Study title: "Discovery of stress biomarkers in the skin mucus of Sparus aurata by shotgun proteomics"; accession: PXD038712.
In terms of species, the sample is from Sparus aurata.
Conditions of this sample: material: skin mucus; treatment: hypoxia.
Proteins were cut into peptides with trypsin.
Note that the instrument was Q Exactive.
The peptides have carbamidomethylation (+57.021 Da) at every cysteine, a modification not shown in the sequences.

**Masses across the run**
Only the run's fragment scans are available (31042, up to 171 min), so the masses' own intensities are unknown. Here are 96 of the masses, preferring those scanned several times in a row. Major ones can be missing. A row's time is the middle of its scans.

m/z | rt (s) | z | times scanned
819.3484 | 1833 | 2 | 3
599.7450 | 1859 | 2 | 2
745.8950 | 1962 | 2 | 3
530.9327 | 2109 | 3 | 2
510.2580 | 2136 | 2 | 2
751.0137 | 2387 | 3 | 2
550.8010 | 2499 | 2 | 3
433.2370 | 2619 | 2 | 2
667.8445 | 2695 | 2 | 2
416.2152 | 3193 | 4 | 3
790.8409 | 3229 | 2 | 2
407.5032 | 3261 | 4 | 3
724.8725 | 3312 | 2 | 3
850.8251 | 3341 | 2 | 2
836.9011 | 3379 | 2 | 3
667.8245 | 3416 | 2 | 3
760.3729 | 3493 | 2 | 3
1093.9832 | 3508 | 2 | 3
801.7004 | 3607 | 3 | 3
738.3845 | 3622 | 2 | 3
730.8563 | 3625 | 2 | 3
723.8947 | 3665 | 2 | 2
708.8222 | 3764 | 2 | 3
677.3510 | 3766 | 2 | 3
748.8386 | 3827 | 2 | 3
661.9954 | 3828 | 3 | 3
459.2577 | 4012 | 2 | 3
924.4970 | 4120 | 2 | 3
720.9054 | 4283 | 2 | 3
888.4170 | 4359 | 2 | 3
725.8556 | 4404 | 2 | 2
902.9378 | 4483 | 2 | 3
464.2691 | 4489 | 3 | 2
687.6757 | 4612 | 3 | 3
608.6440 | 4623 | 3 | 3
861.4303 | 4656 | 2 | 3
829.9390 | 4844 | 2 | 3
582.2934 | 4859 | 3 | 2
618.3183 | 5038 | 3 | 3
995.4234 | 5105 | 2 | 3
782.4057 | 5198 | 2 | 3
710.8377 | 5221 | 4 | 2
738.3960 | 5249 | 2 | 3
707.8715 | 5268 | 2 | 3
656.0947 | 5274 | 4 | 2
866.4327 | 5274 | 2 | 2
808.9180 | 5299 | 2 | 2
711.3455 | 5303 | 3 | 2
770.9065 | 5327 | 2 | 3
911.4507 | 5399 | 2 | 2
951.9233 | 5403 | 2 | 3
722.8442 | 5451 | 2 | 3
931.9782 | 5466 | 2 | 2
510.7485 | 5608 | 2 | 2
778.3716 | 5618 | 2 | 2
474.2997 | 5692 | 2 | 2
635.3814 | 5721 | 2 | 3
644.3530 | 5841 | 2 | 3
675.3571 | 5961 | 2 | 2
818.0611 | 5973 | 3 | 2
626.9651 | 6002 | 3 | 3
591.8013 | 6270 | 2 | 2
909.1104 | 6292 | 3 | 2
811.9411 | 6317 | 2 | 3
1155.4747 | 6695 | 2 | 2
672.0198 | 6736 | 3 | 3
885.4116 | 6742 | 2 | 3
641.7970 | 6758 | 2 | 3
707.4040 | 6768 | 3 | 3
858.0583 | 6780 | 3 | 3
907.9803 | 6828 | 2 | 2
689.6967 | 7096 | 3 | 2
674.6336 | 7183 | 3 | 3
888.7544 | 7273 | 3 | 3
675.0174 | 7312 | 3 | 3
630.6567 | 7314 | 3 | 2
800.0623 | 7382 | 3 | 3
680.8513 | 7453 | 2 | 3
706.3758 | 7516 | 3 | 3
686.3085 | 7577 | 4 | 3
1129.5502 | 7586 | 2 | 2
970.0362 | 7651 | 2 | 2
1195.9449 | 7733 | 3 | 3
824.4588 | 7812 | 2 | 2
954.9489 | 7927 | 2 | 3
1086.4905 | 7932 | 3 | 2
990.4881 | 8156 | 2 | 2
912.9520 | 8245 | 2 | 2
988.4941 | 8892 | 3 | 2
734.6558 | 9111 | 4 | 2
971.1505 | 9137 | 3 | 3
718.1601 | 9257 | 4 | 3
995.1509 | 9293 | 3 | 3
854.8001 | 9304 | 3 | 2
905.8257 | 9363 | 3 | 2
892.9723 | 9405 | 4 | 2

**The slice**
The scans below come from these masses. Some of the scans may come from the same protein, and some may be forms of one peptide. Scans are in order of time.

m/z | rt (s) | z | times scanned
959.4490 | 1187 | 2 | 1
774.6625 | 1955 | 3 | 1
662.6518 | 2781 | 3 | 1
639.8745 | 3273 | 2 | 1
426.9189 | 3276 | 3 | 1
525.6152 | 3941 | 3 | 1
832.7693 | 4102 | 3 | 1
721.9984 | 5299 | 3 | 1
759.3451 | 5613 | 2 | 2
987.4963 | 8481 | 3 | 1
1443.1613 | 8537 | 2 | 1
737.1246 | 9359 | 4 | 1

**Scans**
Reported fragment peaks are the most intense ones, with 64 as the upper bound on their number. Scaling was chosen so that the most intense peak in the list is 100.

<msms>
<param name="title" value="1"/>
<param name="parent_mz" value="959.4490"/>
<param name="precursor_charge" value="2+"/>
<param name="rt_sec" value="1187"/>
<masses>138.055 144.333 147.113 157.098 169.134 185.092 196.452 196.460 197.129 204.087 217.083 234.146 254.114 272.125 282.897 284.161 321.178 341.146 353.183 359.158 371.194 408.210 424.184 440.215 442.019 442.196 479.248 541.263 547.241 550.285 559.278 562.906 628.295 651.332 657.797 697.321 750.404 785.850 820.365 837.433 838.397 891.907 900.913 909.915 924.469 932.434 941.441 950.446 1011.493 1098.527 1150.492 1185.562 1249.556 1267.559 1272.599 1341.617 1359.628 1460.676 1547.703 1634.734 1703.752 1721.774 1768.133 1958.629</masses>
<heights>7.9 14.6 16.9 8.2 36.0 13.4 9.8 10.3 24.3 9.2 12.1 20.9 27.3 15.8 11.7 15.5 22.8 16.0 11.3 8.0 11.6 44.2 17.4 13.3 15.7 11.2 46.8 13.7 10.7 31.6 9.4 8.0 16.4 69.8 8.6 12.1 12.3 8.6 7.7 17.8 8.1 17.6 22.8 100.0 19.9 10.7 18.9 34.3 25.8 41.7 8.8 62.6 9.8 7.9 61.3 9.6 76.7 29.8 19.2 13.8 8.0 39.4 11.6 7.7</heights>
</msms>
Peak annotations:
* 147.113 = y1
* 234.146 = y2
* 321.178 = y3
* 408.210 = y4
* 479.248 = y5
* 550.285 = y6
* 651.332 = y7
* 750.404 = y8
* 837.433 = y9
* 924.469 = y10
* 1011.493 = y11
* 1098.527 = y12
* 1185.562 = y13
* 1272.599 = y14
* 1359.628 = y15
* 1460.676 = y16
* 1547.703 = y17
* 1634.734 = y18
* 1721.774 = y19
* 909.915 = y20(2+)
* 197.129 = b2
* 284.161 = b3
* 371.194 = b4
* 559.278 = b6
* 820.365 = b9
* 1267.559 = b14
* 1341.617 = y15-18
* 1703.752 = y19-18
* 900.913 = y20-18(2+)
* 353.183 = b4-18
* 440.215 = b5-18
* 541.263 = b6-18
* 628.295 = b7-18
* 1150.492 = b13-18
* 1249.556 = b14-18
* 169.134 = a2
* 950.446 = parent-18(2+)
* 157.098 = int PS-28
* 185.092 = int PS
* 254.114 = int PSS-18
* 272.125 = int PSS
* 359.158 = int PSSS
* 547.241 = int PSSSTS
Candidate: VPSSSTSSSSSSSVTAASSSK
Match probability: 99%

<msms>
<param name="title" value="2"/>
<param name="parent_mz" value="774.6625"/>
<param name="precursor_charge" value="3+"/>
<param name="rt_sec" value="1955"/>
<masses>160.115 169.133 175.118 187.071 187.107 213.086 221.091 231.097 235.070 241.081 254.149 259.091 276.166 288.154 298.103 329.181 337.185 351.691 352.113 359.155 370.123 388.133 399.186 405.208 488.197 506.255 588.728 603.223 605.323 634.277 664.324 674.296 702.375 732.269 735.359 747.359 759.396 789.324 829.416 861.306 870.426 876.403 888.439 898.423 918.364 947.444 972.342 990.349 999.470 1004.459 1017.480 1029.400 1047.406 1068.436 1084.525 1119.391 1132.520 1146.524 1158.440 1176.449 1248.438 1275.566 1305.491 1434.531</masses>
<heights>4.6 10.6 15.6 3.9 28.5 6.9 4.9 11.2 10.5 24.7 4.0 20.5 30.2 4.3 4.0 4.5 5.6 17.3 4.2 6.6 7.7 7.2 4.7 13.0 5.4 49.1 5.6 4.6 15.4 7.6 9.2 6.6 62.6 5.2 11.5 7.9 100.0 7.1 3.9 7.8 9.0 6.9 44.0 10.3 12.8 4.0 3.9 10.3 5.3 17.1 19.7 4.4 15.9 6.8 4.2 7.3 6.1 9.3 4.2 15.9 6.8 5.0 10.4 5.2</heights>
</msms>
Peak annotations:
* 175.118 = y1
* 276.166 = y2
* 405.208 = y3
* 506.255 = y4
* 605.323 = y5
* 702.375 = y6
* 351.691 = y6(2+)
* 759.396 = y7
* 888.439 = y8
* 1017.480 = y9
* 1146.524 = y10
* 1275.566 = y11
* 1068.436 = y18(2+)
* 187.107 = b2
* 674.296 = b6
* 789.324 = b7
* 918.364 = b8
* 1047.406 = b9
* 1176.449 = b10
* 588.728 = b10(2+)
* 1305.491 = b11
* 1434.531 = b12
* 870.426 = y8-18
* 999.470 = y9-18
* 1029.400 = b9-18
* 1158.440 = b10-18
* 187.071 = int EG
* 213.086 = int TE-18
* 231.097 = int TE
* 241.081 = int EE-18
* 254.149 = int GPV
* 259.091 = int EE
* 359.155 = int DDK
* 370.123 = int EEE-18
* 388.133 = int EEE
* 488.197 = int DDKE
Candidate: SVDDKEDEEEEEEGPVTETR
Match probability: 99%

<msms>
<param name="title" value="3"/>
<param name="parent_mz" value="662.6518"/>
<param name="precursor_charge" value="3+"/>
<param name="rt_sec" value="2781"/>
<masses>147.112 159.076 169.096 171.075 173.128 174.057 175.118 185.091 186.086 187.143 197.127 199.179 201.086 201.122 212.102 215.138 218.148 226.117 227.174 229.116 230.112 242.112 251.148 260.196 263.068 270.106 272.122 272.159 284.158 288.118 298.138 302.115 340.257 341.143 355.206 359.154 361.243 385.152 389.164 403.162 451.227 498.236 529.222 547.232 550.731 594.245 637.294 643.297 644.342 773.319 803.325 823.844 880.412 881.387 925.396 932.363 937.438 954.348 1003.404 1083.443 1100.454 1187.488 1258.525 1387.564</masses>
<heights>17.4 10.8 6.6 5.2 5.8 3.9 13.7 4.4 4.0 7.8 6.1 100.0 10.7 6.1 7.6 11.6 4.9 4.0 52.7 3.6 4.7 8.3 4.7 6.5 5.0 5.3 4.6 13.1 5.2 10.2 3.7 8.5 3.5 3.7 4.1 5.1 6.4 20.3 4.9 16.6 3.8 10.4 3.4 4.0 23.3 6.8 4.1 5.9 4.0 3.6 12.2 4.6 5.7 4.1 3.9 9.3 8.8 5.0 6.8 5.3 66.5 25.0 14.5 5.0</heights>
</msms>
Peak annotations:
* 147.112 = y1
* 218.148 = y2
* 355.206 = y3
* 643.297 = y5
* 803.325 = y6
* 932.363 = y7
* 1003.404 = y8
* 1100.454 = y9
* 550.731 = y9(2+)
* 1187.488 = y10
* 594.245 = y10(2+)
* 1258.525 = y11
* 1387.564 = y12
* 773.319 = y14(2+)
* 823.844 = y15(2+)
* 227.174 = b2
* 340.257 = b3
* 201.122 = y2-17
* 199.179 = a2
* 159.076 = int SA
* 169.096 = int PA
* 185.091 = int SP
* 187.143 = int LT-28
* 197.127 = int LT-18
* 201.086 = int AE
* 215.138 = int LT
* 270.106 = int SAE-18
* 272.122 = int AEA
* 288.118 = int SAE
* 298.138 = int PAE
* 359.154 = int SAEA
* 389.164 = int TSAE
Candidate: LILTSAEASPAECCQHAK
Match probability: 99%

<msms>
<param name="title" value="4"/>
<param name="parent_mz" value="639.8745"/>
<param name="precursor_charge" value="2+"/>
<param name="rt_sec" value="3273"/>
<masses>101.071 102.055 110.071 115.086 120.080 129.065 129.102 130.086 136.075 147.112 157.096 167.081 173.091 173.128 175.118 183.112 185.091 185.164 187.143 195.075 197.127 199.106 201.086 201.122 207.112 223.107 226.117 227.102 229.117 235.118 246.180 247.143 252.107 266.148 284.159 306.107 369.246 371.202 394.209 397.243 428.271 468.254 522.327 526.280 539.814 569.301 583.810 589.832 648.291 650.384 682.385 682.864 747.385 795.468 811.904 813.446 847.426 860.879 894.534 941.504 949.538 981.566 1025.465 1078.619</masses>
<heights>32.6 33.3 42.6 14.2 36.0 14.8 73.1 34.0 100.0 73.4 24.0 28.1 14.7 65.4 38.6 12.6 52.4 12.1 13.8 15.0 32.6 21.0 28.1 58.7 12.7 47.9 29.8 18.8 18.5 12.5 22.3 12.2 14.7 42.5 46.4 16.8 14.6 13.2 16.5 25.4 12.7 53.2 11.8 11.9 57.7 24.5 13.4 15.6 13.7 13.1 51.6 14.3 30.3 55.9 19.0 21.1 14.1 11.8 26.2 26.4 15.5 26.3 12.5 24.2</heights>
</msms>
Peak annotations:
* 147.112 = y1
* 371.202 = y3
* 468.254 = y4
* 569.301 = y5
* 682.385 = y6
* 795.468 = y7
* 894.534 = y8
* 981.566 = y9
* 1078.619 = y10
* 539.814 = y10(2+)
* 201.122 = b2
* 129.102 = y1-18
* 130.086 = y1-17
* 183.112 = b2-18
* 173.128 = a2
* 266.148 = int PSV-18
* 284.159 = int PSV
* 397.243 = int IPSV
* 110.071 = imm H
Candidate: SIPSVIITPHSK
Match probability: 99%
Another precursor seems to contribute: NPQQYQYLVK/2 at m/z 640.83, with y2 246.180, y4 522.327, y5 650.384, y6 813.446, y7 941.504

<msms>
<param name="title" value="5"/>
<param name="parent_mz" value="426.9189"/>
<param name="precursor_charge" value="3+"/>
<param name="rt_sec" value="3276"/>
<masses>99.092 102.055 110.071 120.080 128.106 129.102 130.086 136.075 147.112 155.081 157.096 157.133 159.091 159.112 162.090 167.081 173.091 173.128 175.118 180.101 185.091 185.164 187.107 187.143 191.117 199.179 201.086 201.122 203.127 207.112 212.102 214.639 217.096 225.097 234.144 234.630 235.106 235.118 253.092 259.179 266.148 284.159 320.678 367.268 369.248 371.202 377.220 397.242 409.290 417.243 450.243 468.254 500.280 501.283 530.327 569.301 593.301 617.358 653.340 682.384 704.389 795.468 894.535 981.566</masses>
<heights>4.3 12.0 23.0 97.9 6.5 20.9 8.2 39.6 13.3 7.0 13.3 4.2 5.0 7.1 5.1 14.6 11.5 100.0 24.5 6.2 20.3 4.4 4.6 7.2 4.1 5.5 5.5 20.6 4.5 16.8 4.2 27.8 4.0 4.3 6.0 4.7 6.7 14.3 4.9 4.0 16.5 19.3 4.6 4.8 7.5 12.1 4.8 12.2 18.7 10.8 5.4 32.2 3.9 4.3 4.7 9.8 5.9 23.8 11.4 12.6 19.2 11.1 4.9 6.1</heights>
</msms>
Same neutral mass as scan 4, in a different charge state and at about the same time. Shared peaks include scan 4's y1, y3, y4, y5, y6, y7, y8 and y9.
Peak annotations:
* 147.112 = y1
* 234.144 = y2
* 371.202 = y3
* 468.254 = y4
* 234.630 = y4(2+)
* 569.301 = y5
* 682.384 = y6
* 795.468 = y7
* 894.535 = y8
* 981.566 = y9
* 201.122 = b2
* 129.102 = y1-18
* 130.086 = y1-17
* 450.243 = y4-18
* 173.128 = a2
* 266.148 = int PSV-18
* 284.159 = int PSV
* 397.242 = int IPSV
* 110.071 = imm H
Candidate: SIPSVIITPHSK
Match probability: 99%

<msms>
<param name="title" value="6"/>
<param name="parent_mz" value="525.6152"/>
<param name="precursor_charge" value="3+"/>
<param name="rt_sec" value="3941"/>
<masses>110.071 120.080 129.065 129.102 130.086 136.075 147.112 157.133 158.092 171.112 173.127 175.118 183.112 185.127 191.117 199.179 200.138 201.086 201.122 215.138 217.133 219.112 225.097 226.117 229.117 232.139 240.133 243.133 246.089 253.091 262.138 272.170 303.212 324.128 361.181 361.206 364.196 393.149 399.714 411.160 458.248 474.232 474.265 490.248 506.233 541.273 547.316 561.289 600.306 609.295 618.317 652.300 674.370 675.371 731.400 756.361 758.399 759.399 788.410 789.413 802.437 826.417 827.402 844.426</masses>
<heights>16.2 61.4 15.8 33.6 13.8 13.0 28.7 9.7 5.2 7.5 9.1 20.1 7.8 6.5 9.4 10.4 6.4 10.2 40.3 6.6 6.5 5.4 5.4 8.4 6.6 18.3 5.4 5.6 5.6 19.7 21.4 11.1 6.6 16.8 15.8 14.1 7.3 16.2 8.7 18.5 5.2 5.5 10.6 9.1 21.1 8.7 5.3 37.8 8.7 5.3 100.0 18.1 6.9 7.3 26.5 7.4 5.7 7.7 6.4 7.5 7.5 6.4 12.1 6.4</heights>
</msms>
Peak annotations:
* 175.118 = y1
* 232.139 = y2
* 361.181 = y3
* 474.265 = y4
* 618.317 = y6
* 731.400 = y7
* 802.437 = y8
* 844.426 = b8
* 158.092 = y1-17
* 600.306 = y6-18
* 225.097 = b2-18
* 226.117 = b4-17(2+)
* 609.295 = b6-17
* 756.361 = b7-17
* 826.417 = b8-18
* 827.402 = b8-17
* 157.133 = int AL-28
* 171.112 = int LG
* 173.127 = int SI-28
* 183.112 = int SI-18
* 185.127 = int AL
* 191.117 = int FA-28
* 201.122 = int SI
* 215.138 = int IE-28
* 219.112 = int FA
* 243.133 = int IE
* 474.232 = int PTGFA
* 120.080 = imm F
Candidate: QNKPTGFALGSIEGR
Match probability: 99%

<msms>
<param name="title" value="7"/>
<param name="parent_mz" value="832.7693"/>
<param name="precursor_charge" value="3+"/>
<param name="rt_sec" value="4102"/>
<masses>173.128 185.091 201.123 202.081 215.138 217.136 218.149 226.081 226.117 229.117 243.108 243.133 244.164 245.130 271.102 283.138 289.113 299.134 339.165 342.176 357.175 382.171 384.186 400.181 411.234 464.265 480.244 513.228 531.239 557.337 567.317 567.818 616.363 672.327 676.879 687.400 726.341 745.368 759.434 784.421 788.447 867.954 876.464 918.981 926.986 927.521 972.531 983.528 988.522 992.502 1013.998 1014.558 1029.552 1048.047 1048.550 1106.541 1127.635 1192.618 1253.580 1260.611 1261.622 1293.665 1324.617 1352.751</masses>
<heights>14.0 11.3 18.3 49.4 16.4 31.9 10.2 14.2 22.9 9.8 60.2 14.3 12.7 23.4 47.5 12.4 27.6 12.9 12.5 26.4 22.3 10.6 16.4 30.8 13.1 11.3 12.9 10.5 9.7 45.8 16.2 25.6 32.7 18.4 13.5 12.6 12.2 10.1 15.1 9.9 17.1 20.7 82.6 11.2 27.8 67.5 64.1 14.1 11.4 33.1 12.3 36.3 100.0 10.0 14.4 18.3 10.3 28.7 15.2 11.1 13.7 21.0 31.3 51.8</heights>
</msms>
Peak annotations:
* 557.337 = y5
* 759.434 = y7
* 927.521 = y9
* 464.265 = y9(2+)
* 1014.558 = y10
* 1127.635 = y11
* 1352.751 = y13
* 676.879 = y13(2+)
* 784.421 = y15(2+)
* 876.464 = y17(2+)
* 926.986 = y18(2+)
* 983.528 = y19(2+)
* 1048.047 = y20(2+)
* 202.081 = b2
* 289.113 = b3
* 531.239 = b5
* 745.368 = b7
* 867.954 = y17-17(2+)
* 271.102 = b3-18
* 384.186 = b4-18
* 513.228 = b5-18
* 283.138 = int PAN
* 299.134 = int PSN
* 357.175 = int SPAT
* 400.181 = int TPSN
* 411.234 = int PANK
* 1048.550 = y20(2+) M+1
Candidate: SNSLELTPSNTPQLSPATTPANKK
Match probability: 99%

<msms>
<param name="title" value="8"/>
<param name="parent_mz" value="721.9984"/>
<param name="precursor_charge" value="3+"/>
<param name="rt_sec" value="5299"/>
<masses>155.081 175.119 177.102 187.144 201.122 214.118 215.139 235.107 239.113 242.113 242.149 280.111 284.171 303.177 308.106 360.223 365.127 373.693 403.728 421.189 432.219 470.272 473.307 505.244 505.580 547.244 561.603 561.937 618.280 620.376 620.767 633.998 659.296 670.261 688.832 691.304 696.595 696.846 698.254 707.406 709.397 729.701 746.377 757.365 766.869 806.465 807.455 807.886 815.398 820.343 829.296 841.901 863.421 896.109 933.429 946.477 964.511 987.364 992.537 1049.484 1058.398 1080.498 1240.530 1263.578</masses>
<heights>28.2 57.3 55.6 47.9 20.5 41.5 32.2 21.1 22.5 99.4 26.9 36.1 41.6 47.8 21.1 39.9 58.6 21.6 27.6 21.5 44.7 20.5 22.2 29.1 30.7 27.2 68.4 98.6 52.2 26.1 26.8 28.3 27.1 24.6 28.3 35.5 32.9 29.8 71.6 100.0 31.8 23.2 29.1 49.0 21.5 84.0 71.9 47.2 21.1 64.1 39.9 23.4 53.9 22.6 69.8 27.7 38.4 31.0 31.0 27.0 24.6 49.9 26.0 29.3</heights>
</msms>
Peak annotations:
* 360.223 = y3
* 473.307 = y4
* 620.376 = y5
* 707.406 = y6
* 992.537 = y9
* 698.254 = b6
* 829.296 = b7
* 987.364 = b9
* 1058.398 = b10
* 670.261 = a6
Candidate: CEHDGVMTGANGEVSFINVK
Match probability: 99%

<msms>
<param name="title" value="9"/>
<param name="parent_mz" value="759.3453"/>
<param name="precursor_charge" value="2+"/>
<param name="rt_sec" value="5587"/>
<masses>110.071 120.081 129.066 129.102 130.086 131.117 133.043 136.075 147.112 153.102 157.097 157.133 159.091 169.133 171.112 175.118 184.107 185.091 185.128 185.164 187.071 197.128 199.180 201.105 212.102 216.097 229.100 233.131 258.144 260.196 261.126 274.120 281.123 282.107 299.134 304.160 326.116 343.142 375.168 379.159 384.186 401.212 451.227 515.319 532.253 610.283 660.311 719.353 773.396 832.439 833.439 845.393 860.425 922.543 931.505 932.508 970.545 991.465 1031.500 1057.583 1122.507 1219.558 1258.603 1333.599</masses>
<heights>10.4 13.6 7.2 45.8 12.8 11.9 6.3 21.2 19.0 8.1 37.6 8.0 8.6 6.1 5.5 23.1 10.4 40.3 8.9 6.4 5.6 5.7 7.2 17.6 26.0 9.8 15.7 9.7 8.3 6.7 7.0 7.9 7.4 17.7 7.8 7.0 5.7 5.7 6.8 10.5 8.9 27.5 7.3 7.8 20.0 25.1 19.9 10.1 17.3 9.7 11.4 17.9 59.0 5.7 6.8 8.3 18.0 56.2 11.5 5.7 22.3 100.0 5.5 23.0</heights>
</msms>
Peak annotations:
* 175.118 = y1
* 304.160 = y2
* 401.212 = y3
* 532.253 = y4
* 660.311 = y5
* 773.396 = y6
* 860.425 = y7
* 991.465 = y8
* 1122.507 = y9
* 1219.558 = y10
* 610.283 = y10(2+)
* 1333.599 = y11
* 185.091 = b2
* 299.134 = b3
* 384.186 = y3-17
* 281.123 = b3-18
* 282.107 = b3-17
* 379.159 = b4-17
* 157.097 = a2
* 184.107 = int PN-28
* 201.105 = int PM-28
* 212.102 = int PN
* 229.100 = int PM
* 343.142 = int NPM
Candidate: SPNPMMSLQMPER
Match probability: 90%

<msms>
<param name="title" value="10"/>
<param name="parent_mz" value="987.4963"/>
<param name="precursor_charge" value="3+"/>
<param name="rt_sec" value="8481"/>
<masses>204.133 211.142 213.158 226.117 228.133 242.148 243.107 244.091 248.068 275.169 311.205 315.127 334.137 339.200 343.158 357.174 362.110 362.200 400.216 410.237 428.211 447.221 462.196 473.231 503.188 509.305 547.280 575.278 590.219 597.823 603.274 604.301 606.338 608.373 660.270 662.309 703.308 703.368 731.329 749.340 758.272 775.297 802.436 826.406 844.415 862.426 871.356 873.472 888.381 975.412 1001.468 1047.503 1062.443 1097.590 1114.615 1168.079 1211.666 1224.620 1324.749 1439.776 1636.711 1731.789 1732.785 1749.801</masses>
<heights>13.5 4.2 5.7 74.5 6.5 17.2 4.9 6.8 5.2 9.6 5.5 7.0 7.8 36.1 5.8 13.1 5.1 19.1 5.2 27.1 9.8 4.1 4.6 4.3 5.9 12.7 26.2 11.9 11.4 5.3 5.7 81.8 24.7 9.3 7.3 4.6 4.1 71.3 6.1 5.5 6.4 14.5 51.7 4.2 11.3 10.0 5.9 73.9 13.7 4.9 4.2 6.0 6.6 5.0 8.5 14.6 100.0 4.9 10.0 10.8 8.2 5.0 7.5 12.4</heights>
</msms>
Peak annotations:
* 204.133 = y2
* 275.169 = y3
* 362.200 = y4
* 547.280 = y6
* 604.301 = y7
* 703.368 = y8
* 802.436 = y9
* 873.472 = y10
* 1114.615 = y12
* 1211.666 = y13
* 606.338 = y13(2+)
* 1324.749 = y14
* 1439.776 = y15
* 242.148 = b2
* 357.174 = b3
* 428.211 = b4
* 575.278 = b5
* 662.309 = b6
* 749.340 = b7
* 862.426 = b8
* 1047.503 = b10
* 1636.711 = b15
* 1749.801 = b16
* 473.231 = y5-17
* 1097.590 = y12-17
* 597.823 = y13-17(2+)
* 731.329 = b7-18
* 844.415 = b8-18
* 1731.789 = b16-18
* 1732.785 = b16-17
* 400.216 = a4
* 211.142 = int LP
* 226.117 = int PQ
* 228.133 = int NL
* 243.107 = int GGQ
* 244.091 = int QD
* 248.068 = int SC
* 315.127 = int QDA
* 334.137 = int DAF
* 339.200 = int LPQ
* 343.158 = int NLD
* 362.110 = int SCN
* 410.237 = int PQIA
* 462.196 = int QDAF
* 503.188 = int CNLD
* 509.305 = int PQIAV
* 608.373 = int PQIAVV
Candidate: LQDAFSSIGQSCNLDLPQIAVVGGQSAGK
Match probability: 99%

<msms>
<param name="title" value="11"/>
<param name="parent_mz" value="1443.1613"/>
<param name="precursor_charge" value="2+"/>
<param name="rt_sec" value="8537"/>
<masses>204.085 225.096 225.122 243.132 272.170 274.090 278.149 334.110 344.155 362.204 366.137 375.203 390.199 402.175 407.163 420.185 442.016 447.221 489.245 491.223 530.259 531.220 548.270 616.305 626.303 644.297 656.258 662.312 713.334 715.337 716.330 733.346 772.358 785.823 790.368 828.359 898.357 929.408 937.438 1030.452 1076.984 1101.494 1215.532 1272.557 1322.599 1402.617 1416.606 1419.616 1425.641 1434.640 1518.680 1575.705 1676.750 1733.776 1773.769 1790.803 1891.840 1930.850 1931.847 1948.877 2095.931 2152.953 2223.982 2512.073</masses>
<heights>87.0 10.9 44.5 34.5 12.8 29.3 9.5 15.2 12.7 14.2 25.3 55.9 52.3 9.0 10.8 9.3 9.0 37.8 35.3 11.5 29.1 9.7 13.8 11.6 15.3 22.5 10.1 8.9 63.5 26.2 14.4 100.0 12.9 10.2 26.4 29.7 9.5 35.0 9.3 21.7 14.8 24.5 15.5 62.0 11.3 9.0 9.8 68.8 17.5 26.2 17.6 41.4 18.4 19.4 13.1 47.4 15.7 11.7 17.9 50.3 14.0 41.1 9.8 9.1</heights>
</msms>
Peak annotations:
* 278.149 = y2
* 375.203 = y3
* 489.245 = y4
* 626.303 = y5
* 713.334 = y6
* 828.359 = y7
* 929.408 = y8
* 1030.452 = y9
* 1101.494 = y10
* 1215.532 = y11
* 1272.557 = y12
* 1419.616 = y13
* 1518.680 = y14
* 1575.705 = y15
* 1676.750 = y16
* 1733.776 = y17
* 1790.803 = y18
* 1891.840 = y19
* 1948.877 = y20
* 2095.931 = y21
* 2152.953 = y22
* 1076.984 = y22(2+)
* 2223.982 = y23
* 243.132 = b2
* 390.199 = b3
* 447.221 = b4
* 548.270 = b5
* 662.312 = b6
* 733.346 = b7
* 790.368 = b8
* 937.438 = b9
* 1773.769 = y18-17
* 1930.850 = y20-18
* 1931.847 = y20-17
* 225.122 = b2-18
* 530.259 = b5-18
* 644.297 = b6-18
* 715.337 = b7-18
* 716.330 = b7-17
* 772.358 = b8-18
* 362.204 = a3
* 1434.640 = parent-17(2+)
* 225.096 = int SH
* 344.155 = int GTNA
* 420.185 = int FGTN
Candidate: (ac)-SLFGTNAGFGTGGTGVFGNATTDSHNPMK
Match probability: 99%

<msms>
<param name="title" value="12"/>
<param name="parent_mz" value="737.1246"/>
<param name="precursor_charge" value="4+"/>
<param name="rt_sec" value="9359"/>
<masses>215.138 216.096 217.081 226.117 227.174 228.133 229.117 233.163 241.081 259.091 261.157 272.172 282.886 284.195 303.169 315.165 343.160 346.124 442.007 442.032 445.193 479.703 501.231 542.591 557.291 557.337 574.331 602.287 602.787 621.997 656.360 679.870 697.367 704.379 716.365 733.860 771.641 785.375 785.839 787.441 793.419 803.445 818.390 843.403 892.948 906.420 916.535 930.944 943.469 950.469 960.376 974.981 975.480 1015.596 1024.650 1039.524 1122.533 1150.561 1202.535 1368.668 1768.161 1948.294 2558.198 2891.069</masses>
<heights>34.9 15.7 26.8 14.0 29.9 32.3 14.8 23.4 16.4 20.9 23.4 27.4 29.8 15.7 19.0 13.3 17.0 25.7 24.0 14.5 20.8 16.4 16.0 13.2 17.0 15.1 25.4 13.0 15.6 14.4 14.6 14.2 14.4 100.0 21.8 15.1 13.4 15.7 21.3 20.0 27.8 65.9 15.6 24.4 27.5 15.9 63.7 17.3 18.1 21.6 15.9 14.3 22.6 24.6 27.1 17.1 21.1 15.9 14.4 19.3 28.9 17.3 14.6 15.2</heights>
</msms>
Peak annotations:
* 704.379 = y6
* 803.445 = y7
* 916.535 = y8
* 1015.596 = y9
* 215.138 = b2
* 557.291 = b5
* 656.360 = b6
* 943.469 = b9
* 1039.524 = b10-17
* 284.195 = int AVL
* 343.160 = int VEN
* 346.124 = int EDT
* 445.193 = int VSEE
Candidate: ITVENVASEIEEAEEDTAVLVSEEVLK
Match probability: 90%

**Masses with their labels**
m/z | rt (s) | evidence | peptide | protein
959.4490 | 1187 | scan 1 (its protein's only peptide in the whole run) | VPSSSTSSSSSSSVTAASSSK | MPHOSPH8 (rests on one peptide)
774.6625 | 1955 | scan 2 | SVDDKEDEEEEEEGPVTETR | Trichohyalin-like (A0A671TIU8)
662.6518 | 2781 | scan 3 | LILTSAEASPAECCQHAK | GAPVD1
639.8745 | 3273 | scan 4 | SIPSVIITPHSK | Trichohyalin-like (A0A671TIU8)
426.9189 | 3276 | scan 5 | SIPSVIITPHSK | Trichohyalin-like (A0A671TIU8)
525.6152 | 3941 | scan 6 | QNKPTGFALGSIEGR | RAE1
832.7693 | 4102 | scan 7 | SNSLELTPSNTPQLSPATTPANKK | GAPVD1
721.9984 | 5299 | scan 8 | CEHDGVMTGANGEVSFINVK | EIF3D
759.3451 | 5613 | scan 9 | SPNPMMSLQMPER | RAE1
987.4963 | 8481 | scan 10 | LQDAFSSIGQSCNLDLPQIAVVGGQSAGK | DNM2
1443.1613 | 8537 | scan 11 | (ac)-SLFGTNAGFGTGGTGVFGNATTDSHNPMK | RAE1
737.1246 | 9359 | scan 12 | ITVENVASEIEEAEEDTAVLVSEEVLK | Trichohyalin-like (A0A671TIU8)

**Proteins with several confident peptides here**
- Scans 2, 4, 5 and 12: 3 peptides of Trichohyalin-like (LOC115580185, A0A671TIU8). These scans cover residues 458-484, 1176-1195 and 2689-2700 of its 2747 residues.
- Scans 3 and 7: 2 peptides of GTPase-activating protein and VPS9 domain-containing protein 1 (GAPVD1, A0A671UMW0). These scans cover residues 58-75 and 451-474 of its 1485 residues.
- Scans 6, 9 and 11: 3 peptides of Rae1 protein homolog (RAE1, A0A671TL94). These scans cover residues 2-30, 160-172 and 225-239 of its 368 residues.